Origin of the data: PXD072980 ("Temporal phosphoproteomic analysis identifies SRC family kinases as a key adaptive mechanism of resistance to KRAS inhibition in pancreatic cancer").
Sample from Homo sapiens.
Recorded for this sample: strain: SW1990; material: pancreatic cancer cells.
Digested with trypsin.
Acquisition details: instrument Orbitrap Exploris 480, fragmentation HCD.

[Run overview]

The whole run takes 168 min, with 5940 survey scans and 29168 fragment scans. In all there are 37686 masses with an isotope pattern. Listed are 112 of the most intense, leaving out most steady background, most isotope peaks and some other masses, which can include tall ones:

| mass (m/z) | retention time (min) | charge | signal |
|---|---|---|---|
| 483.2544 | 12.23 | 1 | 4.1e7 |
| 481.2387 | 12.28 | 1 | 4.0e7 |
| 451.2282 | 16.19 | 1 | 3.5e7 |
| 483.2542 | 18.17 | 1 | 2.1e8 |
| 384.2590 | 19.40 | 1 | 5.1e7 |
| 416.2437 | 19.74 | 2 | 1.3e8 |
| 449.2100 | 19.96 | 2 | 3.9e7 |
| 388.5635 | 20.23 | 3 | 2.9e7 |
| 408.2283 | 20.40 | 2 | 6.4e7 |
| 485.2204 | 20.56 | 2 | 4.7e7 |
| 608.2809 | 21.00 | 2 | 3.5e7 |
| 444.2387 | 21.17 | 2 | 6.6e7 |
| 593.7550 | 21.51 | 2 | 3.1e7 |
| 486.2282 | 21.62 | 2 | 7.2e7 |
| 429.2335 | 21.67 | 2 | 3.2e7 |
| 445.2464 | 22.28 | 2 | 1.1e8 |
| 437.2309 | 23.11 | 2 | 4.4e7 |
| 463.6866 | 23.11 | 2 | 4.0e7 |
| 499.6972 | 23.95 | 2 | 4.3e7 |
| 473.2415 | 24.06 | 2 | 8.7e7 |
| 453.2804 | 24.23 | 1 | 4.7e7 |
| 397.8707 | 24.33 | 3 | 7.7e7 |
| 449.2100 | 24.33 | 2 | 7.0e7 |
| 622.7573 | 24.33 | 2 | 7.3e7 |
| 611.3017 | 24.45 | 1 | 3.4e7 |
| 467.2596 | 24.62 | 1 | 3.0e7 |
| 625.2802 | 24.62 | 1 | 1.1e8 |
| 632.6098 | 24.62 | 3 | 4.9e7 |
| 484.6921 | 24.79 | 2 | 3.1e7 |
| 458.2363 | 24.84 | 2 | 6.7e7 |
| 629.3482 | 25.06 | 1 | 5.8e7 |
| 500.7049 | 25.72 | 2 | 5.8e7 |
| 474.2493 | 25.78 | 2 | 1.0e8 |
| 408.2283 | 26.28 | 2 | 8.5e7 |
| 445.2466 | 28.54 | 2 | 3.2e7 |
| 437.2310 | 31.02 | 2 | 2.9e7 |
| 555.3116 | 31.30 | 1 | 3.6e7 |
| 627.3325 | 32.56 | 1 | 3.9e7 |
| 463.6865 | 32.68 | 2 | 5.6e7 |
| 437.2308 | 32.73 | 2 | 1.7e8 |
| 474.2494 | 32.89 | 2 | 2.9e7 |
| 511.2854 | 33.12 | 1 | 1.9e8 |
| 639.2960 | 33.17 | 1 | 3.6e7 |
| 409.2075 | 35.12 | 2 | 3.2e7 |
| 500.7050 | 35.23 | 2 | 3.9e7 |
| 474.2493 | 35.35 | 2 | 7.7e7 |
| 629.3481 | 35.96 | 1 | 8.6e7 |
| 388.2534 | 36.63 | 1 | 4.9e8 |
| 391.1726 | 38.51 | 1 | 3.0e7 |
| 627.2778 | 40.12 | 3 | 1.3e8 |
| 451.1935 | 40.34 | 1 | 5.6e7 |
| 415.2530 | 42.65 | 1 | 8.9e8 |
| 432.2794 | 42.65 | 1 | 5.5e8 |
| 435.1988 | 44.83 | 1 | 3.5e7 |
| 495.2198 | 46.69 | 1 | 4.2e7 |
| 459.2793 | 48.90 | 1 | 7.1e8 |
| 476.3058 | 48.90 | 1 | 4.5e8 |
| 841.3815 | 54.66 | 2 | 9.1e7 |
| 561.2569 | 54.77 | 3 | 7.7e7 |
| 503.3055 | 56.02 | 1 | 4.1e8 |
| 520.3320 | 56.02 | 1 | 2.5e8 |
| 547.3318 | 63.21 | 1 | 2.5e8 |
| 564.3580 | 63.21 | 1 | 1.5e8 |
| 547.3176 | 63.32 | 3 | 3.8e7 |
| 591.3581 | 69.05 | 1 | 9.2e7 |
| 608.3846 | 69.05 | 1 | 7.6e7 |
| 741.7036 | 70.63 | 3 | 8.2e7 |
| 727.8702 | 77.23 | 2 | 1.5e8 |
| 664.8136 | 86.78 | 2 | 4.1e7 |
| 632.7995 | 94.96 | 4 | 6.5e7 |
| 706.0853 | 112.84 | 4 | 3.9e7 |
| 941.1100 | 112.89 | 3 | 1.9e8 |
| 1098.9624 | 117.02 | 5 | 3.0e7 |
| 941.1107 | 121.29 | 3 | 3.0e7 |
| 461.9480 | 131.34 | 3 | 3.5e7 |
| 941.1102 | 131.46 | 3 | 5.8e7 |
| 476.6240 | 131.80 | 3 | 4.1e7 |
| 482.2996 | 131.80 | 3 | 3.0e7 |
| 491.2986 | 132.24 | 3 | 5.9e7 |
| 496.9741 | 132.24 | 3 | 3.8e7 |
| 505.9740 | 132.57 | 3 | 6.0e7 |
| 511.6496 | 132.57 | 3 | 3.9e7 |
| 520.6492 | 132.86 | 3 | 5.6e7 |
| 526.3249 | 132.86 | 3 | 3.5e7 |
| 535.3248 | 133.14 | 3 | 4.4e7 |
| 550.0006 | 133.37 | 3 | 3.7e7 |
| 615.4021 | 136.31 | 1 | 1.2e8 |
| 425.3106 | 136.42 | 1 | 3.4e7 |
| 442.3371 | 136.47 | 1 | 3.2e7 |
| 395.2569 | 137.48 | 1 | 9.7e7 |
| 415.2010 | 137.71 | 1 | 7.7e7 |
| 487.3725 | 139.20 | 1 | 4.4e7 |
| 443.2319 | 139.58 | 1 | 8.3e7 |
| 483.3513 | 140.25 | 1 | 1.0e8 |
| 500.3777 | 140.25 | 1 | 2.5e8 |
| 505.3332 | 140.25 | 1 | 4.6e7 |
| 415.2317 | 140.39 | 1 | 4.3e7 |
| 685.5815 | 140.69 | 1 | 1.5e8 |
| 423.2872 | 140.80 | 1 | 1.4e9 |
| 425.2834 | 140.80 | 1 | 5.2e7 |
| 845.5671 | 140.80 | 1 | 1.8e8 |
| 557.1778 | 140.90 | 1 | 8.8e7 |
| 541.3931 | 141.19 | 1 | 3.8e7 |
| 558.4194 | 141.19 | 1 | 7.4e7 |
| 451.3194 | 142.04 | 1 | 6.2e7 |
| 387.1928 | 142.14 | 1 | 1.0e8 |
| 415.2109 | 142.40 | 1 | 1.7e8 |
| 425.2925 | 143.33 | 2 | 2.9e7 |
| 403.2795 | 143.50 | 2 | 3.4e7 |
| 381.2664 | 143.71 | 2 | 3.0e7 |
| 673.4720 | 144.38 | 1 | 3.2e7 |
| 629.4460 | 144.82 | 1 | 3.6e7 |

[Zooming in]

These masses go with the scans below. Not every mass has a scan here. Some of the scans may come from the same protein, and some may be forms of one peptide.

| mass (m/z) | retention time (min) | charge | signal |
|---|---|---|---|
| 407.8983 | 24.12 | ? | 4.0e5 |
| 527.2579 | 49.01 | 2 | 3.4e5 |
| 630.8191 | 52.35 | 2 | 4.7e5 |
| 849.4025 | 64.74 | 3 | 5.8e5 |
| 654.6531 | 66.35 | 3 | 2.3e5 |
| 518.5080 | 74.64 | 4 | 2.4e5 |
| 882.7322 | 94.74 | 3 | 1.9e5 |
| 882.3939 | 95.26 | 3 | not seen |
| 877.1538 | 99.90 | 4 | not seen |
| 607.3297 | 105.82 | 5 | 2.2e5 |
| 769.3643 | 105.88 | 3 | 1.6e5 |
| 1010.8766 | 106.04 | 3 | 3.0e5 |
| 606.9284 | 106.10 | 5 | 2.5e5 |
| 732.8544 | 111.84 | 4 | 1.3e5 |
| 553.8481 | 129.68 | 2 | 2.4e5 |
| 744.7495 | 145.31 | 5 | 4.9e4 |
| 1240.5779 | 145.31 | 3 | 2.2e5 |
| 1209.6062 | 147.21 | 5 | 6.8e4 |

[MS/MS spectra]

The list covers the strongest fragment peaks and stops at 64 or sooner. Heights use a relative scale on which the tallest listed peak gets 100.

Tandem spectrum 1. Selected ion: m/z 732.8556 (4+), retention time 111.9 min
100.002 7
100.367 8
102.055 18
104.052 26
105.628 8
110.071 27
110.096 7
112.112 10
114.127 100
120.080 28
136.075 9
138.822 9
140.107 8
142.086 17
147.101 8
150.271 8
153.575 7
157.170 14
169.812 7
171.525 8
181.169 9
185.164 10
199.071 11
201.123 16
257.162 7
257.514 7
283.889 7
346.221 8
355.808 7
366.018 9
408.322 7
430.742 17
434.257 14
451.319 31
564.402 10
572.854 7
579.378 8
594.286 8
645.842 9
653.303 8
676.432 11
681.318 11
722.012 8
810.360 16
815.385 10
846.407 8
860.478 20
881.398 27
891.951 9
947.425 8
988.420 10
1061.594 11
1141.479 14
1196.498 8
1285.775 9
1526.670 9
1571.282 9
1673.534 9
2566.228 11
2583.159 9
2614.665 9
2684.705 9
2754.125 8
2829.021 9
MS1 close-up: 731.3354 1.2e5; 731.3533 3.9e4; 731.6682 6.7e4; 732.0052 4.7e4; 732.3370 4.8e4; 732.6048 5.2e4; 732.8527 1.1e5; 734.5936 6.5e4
Annotation:
451.319  y1 +K(tmtpro)
579.378  y2 +Q
676.432  y3 +P
434.257  b1 +(tmtpro)-E
594.286  b2 +C(cam)
681.318  b3 +S
810.360  b4 +E
881.398  b5 +A
1141.479  b7 +ME
860.478  y5-H3PO4
430.742  y5-H3PO4²⁺
102.055  imm. E
104.052  imm. M
Proposed sequence: (tmtpro)-EC(cam)SEAMEVETSVISIDS(ph)PQK(tmtpro) at M+1
Certainty: 0.98
Also possible: none in contention
Protein: TP53-binding protein 1 (TP53BP1, Q12888)

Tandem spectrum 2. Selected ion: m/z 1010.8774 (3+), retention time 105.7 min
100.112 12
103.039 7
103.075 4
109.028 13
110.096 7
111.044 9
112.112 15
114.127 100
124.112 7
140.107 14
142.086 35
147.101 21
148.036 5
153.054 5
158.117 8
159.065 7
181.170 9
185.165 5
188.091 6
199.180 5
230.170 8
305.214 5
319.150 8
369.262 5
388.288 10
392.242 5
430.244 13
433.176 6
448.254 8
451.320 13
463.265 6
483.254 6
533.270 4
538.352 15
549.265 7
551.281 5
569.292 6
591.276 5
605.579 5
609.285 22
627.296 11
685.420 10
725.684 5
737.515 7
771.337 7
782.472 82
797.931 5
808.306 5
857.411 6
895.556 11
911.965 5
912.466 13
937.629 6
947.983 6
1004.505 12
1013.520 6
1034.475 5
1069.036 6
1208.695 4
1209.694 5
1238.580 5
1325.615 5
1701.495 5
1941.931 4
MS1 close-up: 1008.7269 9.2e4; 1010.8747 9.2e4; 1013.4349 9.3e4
Annotation:
451.320  y1 +K(tmtpro)
538.352  y2 +S
685.420  y3 +F
782.472  y4 +P
895.556  y5 +L
1208.695  y9
737.515  b1 +(tmtpro)-K(tmtpro)
369.262  b1²⁺
937.629  b3 +LS
911.965  b10²⁺
1004.505  b13²⁺ +AGG
305.214  intact tag
1209.694  y9 isotope
Proposed sequence: (tmtpro)-K(tmtpro)LSLGQY(ph)DNDAGGQLPFSK(tmtpro)
Certainty: 0.99
Also possible: none in contention
Protein: Tensin-3 (TNS3, Q68CZ2)

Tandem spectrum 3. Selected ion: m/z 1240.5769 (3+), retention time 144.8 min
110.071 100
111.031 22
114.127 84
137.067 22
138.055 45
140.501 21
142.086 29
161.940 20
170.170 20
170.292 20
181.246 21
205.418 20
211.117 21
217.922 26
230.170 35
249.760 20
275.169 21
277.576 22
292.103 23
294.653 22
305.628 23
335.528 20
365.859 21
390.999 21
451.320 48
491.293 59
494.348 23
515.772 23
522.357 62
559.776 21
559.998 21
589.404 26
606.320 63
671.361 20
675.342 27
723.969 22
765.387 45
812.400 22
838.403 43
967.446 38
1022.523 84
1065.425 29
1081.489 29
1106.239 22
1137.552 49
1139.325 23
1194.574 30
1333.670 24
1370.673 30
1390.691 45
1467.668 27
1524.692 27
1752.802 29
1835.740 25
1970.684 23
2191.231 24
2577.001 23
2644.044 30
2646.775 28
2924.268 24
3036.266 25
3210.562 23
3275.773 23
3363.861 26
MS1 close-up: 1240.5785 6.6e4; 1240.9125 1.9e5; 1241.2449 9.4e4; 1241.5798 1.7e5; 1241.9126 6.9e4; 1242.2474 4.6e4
Annotation:
451.320  y1 +K(tmtpro)
522.357  y2 +A
765.387  y3 +Y(ph)
1022.523  y6 +GSL
1137.552  y7 +D
1333.670  y9 +PV
1390.691  y10 +G
491.293  b1 +(tmtpro)-W
606.320  b2 +D
1065.425  b5 +S(ph)YE
675.342  b3-H3PO4
838.403  b4-H3PO4
967.446  b5-H3PO4
1081.489  b6-H3PO4
1194.574  b7-H3PO4
1467.668  b10-H3PO4
1524.692  b11-H3PO4
1752.802  b13-H3PO4
110.071  imm. H
Proposed sequence: (tmtpro)-WDS(ph)YENLSADGEVLHTQGPVDGSLY(ph)AK(tmtpro)
Certainty: 0.99
Also possible: none in contention
Protein: Tensin-3 (TNS3, Q68CZ2)

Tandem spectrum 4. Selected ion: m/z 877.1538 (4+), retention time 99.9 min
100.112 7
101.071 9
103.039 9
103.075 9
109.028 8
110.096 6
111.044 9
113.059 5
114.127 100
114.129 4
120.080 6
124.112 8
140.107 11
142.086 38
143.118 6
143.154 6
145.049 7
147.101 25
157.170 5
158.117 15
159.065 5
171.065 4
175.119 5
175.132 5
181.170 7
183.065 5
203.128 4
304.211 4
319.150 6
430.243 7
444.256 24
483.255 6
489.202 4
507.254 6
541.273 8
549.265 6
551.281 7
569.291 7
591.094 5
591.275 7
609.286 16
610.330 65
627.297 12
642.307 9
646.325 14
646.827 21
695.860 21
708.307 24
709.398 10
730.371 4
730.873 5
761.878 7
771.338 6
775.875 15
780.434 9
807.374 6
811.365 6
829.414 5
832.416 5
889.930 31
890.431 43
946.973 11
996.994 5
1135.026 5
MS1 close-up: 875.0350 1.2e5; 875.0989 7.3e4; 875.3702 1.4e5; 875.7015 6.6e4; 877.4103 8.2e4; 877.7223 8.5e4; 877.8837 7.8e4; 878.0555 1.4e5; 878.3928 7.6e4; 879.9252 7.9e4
Annotation:
175.119  y1 +R
444.256  y4 +PAT
708.307  y6 +PS(ph)
807.374  y7 +V
646.325  b9²⁺
695.860  b10²⁺ +V
775.875  b11²⁺ +C(cam)
832.416  b12²⁺ +I
889.930  b13²⁺ +D
996.994  b15²⁺ +LT
610.330  y6-H3PO4
709.398  y7-H3PO4
780.434  y8-H3PO4
101.071  imm. Q
646.827  b9²⁺ isotope
890.431  b13²⁺ isotope
Proposed sequence: (tmtpro)-GREETVAEDVC(cam)IDLTC(cam)DSGSQAVPS(ph)PATR at M+1
Certainty: 0.90
Also possible: none in contention
Protein: TP53-binding protein 1 (TP53BP1, Q12888)

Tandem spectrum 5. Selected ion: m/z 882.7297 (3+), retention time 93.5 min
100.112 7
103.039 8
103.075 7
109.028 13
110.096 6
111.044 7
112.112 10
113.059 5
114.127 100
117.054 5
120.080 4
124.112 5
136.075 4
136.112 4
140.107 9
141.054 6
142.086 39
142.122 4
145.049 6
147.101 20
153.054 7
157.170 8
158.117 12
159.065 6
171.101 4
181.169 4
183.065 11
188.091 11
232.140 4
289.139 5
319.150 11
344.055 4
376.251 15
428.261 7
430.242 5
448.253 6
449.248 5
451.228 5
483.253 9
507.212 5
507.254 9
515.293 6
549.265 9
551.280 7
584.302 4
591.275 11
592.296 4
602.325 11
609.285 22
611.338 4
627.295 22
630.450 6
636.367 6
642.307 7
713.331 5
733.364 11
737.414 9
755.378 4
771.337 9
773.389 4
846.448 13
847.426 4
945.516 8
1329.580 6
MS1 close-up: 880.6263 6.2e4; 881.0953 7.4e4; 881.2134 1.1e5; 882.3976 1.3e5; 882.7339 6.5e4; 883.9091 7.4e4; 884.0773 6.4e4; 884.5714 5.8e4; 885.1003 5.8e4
Annotation:
232.140  y2 +GR
428.261  y4 +PV
515.293  y5 +S
602.325  y6 +S
733.364  y7 +M
846.448  y8 +L
945.516  y9 +V
376.251  b1 +(tmtpro)-A
636.367  b3 +PY
737.414  b4 +T
136.075  imm. Y
Proposed sequence: (tmtpro)-APYTC(cam)GGDSDQY(ph)VLMSSPVGR at M+2
Certainty: 0.95
Also possible: none in contention
Protein: Insulin receptor substrate 2 (IRS2, Q9Y4H2)

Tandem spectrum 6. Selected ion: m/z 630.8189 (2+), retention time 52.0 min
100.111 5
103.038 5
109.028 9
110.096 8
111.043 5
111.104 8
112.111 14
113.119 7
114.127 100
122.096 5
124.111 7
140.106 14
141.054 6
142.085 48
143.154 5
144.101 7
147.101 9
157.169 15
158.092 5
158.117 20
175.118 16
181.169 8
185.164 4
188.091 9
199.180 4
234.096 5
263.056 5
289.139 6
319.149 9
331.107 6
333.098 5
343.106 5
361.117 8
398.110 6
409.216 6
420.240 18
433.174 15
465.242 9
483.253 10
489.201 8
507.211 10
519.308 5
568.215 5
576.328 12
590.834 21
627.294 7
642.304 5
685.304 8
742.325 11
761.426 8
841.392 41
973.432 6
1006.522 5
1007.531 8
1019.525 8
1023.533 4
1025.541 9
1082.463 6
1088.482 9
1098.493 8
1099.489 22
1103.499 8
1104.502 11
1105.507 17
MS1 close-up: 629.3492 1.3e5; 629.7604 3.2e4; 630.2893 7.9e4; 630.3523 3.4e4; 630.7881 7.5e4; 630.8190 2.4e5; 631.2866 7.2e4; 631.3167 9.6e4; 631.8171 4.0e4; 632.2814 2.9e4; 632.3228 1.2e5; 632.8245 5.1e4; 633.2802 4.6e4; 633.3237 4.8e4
Annotation:
175.118  y1 +R
685.304  y5
742.325  y6 +G
841.392  y7 +V
420.240  b1 +(tmtpro)-D
519.308  b2 +V
576.328  b3 +G
973.432  b6 +PY(ph)G
158.092  y1-NH3
Proposed sequence: (tmtpro)-DVGPY(ph)GIR
Certainty: 0.99
Also possible: none in contention
Protein: Nucleosome-remodeling factor subunit BPTF (BPTF, Q12830)

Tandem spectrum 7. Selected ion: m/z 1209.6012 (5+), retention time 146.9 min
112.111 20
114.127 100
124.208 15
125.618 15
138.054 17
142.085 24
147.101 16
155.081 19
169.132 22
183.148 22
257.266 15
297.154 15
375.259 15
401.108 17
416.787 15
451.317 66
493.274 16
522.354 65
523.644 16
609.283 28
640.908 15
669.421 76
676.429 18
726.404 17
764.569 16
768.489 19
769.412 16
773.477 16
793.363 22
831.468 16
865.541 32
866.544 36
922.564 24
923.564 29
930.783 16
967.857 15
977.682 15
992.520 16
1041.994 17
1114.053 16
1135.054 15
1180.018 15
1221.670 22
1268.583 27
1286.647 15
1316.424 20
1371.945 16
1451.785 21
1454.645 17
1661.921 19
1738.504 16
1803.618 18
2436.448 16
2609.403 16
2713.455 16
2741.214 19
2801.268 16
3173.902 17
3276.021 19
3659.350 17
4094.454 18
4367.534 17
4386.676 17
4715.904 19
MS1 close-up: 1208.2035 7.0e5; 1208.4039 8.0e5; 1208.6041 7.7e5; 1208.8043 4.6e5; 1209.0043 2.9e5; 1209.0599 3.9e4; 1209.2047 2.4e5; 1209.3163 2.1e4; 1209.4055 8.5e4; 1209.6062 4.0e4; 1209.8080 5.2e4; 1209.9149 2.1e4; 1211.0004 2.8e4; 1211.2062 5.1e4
Annotation: nothing assigned
Proposed sequence: none found

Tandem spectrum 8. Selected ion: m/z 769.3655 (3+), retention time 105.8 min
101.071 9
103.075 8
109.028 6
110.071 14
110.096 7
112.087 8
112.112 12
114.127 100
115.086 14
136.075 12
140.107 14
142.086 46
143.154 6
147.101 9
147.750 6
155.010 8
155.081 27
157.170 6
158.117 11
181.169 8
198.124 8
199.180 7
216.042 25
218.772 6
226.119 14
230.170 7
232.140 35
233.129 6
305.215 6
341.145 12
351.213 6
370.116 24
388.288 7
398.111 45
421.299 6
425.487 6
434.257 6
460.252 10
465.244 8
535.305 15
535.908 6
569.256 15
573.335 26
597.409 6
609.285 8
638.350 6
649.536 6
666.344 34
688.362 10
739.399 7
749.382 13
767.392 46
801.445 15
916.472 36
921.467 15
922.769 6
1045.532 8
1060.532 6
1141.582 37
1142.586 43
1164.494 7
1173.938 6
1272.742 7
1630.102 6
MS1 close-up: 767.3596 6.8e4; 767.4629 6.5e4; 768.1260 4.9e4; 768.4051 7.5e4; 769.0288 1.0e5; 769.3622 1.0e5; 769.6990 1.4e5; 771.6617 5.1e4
Annotation:
232.140  y2 +GR
460.252  y4 +ID
573.335  y5 +I
688.362  y6 +D
801.445  y7 +L
916.472  y8 +D
1141.582  y10 +PQ
434.257  b1 +(tmtpro)-E
535.305  b2 +T
666.344  b3 +M
767.392  b4 +T
921.467  b6 +PG
1164.494  b7 +Y(ph)
749.382  b4-H2O
638.350  a3
739.399  a4
341.145  int PQD
398.111  int PGY(ph)
569.256  int PQDLD
101.071  imm. Q
112.087  imm. R-NH3
136.075  imm. Y
216.042  imm. Y(ph)
305.215  intact tag
1142.586  y10 isotope
Proposed sequence: (tmtpro)-ETMTPGY(ph)PQDLDIIDGR at M+1
Certainty: 0.99
Also possible: none in contention
Protein: Tensin-3 (TNS3, Q68CZ2)

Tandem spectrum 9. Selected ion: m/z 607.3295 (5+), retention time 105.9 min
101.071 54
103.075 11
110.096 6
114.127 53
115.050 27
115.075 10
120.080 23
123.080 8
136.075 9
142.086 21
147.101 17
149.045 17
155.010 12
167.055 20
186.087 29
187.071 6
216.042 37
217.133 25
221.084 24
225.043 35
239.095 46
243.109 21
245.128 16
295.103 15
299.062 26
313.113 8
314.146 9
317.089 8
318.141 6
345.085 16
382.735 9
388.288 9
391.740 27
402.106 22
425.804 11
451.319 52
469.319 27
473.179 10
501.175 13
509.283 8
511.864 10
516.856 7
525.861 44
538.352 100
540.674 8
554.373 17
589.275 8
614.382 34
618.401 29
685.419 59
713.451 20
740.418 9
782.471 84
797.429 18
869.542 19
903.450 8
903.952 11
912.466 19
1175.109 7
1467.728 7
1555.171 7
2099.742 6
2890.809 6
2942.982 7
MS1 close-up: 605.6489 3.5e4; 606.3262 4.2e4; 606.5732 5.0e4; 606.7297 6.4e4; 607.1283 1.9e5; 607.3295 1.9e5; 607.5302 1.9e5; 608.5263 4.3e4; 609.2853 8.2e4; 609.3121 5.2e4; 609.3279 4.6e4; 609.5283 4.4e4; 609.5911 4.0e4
Annotation: nothing assigned
Proposed sequence: unidentified

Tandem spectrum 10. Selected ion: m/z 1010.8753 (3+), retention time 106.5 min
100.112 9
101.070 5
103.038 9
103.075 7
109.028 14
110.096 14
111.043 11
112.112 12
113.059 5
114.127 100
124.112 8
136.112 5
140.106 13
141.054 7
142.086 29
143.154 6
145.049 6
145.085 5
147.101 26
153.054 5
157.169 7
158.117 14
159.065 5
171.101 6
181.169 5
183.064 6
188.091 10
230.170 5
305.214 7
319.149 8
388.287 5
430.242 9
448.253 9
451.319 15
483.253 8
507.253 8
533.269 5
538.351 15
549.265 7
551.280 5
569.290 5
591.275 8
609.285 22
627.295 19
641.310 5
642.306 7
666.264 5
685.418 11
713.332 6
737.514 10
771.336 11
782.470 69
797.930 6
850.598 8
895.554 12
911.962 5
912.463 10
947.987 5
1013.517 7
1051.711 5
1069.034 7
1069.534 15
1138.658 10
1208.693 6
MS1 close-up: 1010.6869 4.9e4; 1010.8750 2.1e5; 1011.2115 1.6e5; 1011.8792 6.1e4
Same precursor as scan 2. The peaks in common include scan 2's b1, b10²⁺, y1, y2, y3, y4, y5 and y9.
Annotation:
451.319  y1 +K(tmtpro)
538.351  y2 +S
685.418  y3 +F
782.470  y4 +P
895.554  y5 +L
1208.693  y9
737.514  b1 +(tmtpro)-K(tmtpro)
850.598  b2 +L
911.962  b10²⁺
101.070  imm. Q
305.214  intact tag
912.463  b10²⁺ isotope
Proposed sequence: (tmtpro)-K(tmtpro)LSLGQY(ph)DNDAGGQLPFSK(tmtpro)
Certainty: 0.90
Also possible: none in contention
Protein: Tensin-3 (TNS3, Q68CZ2)

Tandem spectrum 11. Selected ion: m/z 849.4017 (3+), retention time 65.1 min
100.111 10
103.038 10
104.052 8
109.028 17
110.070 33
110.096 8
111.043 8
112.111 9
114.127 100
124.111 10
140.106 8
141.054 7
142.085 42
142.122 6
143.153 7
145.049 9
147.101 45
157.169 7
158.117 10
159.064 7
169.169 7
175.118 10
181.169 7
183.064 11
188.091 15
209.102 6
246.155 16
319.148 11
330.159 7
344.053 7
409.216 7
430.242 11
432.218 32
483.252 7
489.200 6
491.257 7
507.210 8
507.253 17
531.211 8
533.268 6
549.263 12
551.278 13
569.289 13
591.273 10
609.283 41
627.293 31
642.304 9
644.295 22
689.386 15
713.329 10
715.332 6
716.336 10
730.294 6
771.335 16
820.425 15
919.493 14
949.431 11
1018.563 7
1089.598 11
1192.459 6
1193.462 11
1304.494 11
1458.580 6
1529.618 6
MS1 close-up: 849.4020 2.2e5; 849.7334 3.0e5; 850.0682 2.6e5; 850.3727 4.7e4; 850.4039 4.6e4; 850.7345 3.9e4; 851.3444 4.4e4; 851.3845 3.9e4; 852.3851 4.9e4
Annotation:
175.118  y1 +R
246.155  y2 +A
432.218  y4 +GE
644.295  y6 +PD
715.332  y7 +A
949.431  y9 +SF
1192.459  y10 +Y(ph)
689.386  b3 +(tmtpro)-QQQ
820.425  b4 +M
919.493  b5 +V
1018.563  b6 +V
1089.598  b7 +A
104.052  imm. M
110.070  imm. H
Proposed sequence: (tmtpro)-QQQMVVAHQY(ph)SFAPDGEAR
Certainty: 0.99
Also possible: none in contention
Protein: Tensin-3 (TNS3, Q68CZ2)

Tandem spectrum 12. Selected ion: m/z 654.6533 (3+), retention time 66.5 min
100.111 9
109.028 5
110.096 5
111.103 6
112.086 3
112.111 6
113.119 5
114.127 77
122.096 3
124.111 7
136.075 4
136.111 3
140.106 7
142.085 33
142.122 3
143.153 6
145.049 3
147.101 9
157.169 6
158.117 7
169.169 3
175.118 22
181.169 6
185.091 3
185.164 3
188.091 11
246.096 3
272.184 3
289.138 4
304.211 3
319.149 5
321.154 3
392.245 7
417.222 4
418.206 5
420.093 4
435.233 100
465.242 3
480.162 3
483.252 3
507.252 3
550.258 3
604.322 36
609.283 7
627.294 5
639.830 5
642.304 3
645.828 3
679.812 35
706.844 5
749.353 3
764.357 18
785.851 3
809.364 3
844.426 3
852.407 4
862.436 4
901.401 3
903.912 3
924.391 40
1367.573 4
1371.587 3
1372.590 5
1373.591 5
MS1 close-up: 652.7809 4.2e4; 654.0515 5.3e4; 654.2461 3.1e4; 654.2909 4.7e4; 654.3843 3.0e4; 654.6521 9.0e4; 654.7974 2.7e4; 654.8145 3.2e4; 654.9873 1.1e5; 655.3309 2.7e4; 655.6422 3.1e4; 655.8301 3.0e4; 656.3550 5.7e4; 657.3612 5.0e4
Annotation:
175.118  y1 +R
435.233  y3 +PY
550.258  y4 +D
749.353  y6 +AQ
862.436  y7 +L
679.812  y10²⁺ +PY(ph)R
785.851  y12²⁺ +PD
392.245  b1 +(tmtpro)-S
604.322  b3 +PD
706.844  b9²⁺
764.357  b10²⁺ +D
321.154  y2-NH3
417.222  y3-H2O
418.206  y3-NH3
844.426  y7-H2O
809.364  int PY(ph)RLAQ
112.086  imm. R-NH3
136.075  imm. Y
Proposed sequence: (tmtpro)-SPDPY(ph)RLAQDPYR
Certainty: 0.99
Also possible: none in contention
Protein: Protein SON (SON, P18583)

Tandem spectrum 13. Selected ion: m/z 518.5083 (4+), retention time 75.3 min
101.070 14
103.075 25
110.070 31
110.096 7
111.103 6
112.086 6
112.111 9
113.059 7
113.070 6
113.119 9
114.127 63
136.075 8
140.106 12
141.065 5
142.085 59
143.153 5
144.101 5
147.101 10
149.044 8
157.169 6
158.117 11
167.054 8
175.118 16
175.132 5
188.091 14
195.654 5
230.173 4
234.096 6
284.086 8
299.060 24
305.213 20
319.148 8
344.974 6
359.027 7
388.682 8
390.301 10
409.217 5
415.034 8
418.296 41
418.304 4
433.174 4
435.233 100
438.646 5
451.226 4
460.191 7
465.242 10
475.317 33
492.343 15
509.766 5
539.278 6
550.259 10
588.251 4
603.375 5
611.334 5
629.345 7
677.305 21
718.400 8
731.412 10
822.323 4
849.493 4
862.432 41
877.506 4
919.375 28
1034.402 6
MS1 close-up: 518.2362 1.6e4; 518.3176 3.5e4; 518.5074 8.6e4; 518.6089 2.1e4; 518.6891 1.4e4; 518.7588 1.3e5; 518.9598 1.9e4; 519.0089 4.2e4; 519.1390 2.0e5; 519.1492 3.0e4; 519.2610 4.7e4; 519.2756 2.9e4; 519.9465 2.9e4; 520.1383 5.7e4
Annotation:
175.118  y1 +R
435.233  y3 +PY
550.259  y4 +D
677.305  y10²⁺
418.296  b1 +(tmtpro)-L
475.317  b2 +G
603.375  b3 +Q
718.400  b4 +D
390.301  a1
101.070  imm. Q
110.070  imm. H
112.086  imm. R-NH3
136.075  imm. Y
305.213  intact tag
Proposed sequence: (tmtpro)-LGQDPY(ph)RLGHDPYR
Certainty: 0.99
Also possible: none in contention
Protein: Protein SON (SON, P18583)

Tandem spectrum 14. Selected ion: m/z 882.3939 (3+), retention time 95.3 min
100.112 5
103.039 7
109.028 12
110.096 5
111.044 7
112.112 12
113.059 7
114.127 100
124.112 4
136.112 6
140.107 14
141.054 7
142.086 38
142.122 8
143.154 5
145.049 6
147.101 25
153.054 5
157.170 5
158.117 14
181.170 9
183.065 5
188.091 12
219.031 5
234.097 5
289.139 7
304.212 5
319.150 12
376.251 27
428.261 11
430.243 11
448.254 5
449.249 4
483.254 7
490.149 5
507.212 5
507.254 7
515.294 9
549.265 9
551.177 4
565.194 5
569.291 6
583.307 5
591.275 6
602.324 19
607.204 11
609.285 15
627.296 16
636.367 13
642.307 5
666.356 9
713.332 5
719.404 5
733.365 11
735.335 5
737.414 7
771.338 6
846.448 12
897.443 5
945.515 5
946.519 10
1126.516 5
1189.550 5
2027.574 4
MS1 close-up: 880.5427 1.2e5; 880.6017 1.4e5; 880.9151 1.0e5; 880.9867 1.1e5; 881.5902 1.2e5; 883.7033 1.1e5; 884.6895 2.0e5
Annotation:
428.261  y4
515.294  y5 +S
602.324  y6 +S
733.365  y7 +M
846.448  y8 +L
945.515  y9 +V
376.251  b1 +(tmtpro)-A
636.367  b3 +PY
737.414  b4 +T
897.443  b5 +C(cam)
1126.516  b8 +GGD
719.404  b4-H2O
946.519  y9 isotope
Proposed sequence: (tmtpro)-APYTC(cam)GGDSDQY(ph)VLMSSPVGR at M+1
Certainty: 0.90
Also possible: (tmtpro)-APYTC(cam)GGDS(ph)DQYVLMSSPVGR at M+1 (0.05)
Too few site-determining ions to place the modification firmly.
Protein: Insulin receptor substrate 2 (IRS2, Q9Y4H2)

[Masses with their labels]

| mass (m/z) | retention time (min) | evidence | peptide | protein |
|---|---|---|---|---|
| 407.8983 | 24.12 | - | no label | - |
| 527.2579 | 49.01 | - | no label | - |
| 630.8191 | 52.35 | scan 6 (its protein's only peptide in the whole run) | (tmtpro)-DVGPY(ph)GIR | BPTF (rests on one peptide) |
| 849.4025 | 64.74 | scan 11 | (tmtpro)-QQQMVVAHQY(ph)SFAPDGEAR | TNS3 |
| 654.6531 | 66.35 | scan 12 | (tmtpro)-SPDPY(ph)RLAQDPYR | SON |
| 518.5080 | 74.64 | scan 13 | (tmtpro)-LGQDPY(ph)RLGHDPYR | SON |
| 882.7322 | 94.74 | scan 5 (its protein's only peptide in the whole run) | (tmtpro)-APYTC(cam)GGDSDQY(ph)VLMSSPVGR at M+2 | IRS2 (rests on one peptide) |
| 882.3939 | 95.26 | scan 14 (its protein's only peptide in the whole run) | (tmtpro)-APYTC(cam)GGDSDQY(ph)VLMSSPVGR at M+1 (site uncertain) | IRS2 (rests on one peptide) |
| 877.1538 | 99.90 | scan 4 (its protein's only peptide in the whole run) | (tmtpro)-GREETVAEDVC(cam)IDLTC(cam)DSGSQAVPS(ph)PATR at M+1 | TP53BP1 (rests on one peptide) |
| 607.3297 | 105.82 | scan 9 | no label | - |
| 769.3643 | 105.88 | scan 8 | (tmtpro)-ETMTPGY(ph)PQDLDIIDGR at M+1 | TNS3 |
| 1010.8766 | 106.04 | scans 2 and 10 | (tmtpro)-K(tmtpro)LSLGQY(ph)DNDAGGQLPFSK(tmtpro) | TNS3 |
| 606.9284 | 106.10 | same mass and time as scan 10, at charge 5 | (tmtpro)-K(tmtpro)LSLGQY(ph)DNDAGGQLPFSK(tmtpro) | TNS3 |
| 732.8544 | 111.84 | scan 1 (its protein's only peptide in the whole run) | (tmtpro)-EC(cam)SEAMEVETSVISIDS(ph)PQK(tmtpro) at M+1 | TP53BP1 (rests on one peptide) |
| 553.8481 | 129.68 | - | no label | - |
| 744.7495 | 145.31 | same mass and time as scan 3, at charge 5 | (tmtpro)-WDS(ph)YENLSADGEVLHTQGPVDGSLY(ph)AK(tmtpro) | TNS3 |
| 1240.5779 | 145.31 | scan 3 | (tmtpro)-WDS(ph)YENLSADGEVLHTQGPVDGSLY(ph)AK(tmtpro) | TNS3 |
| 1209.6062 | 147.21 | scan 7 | no label | - |

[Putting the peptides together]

- Scans 1 and 4: 2 peptides of TP53-binding protein 1 (TP53BP1, Q12888). These scans cover residues 606-634 and 711-730 of its 1972 residues.
- Scans 2, 3, 8, 10 and 11: 4 peptides of Tensin-3 (TNS3, Q68CZ2). These scans cover residues 330-356, 592-610, 774-792 and 817-833 of its 1445 residues.
- Scans 12 and 13: 2 peptides of Protein SON (SON, P18583). These scans cover residues 910-922 and 944-957 of its 2426 residues.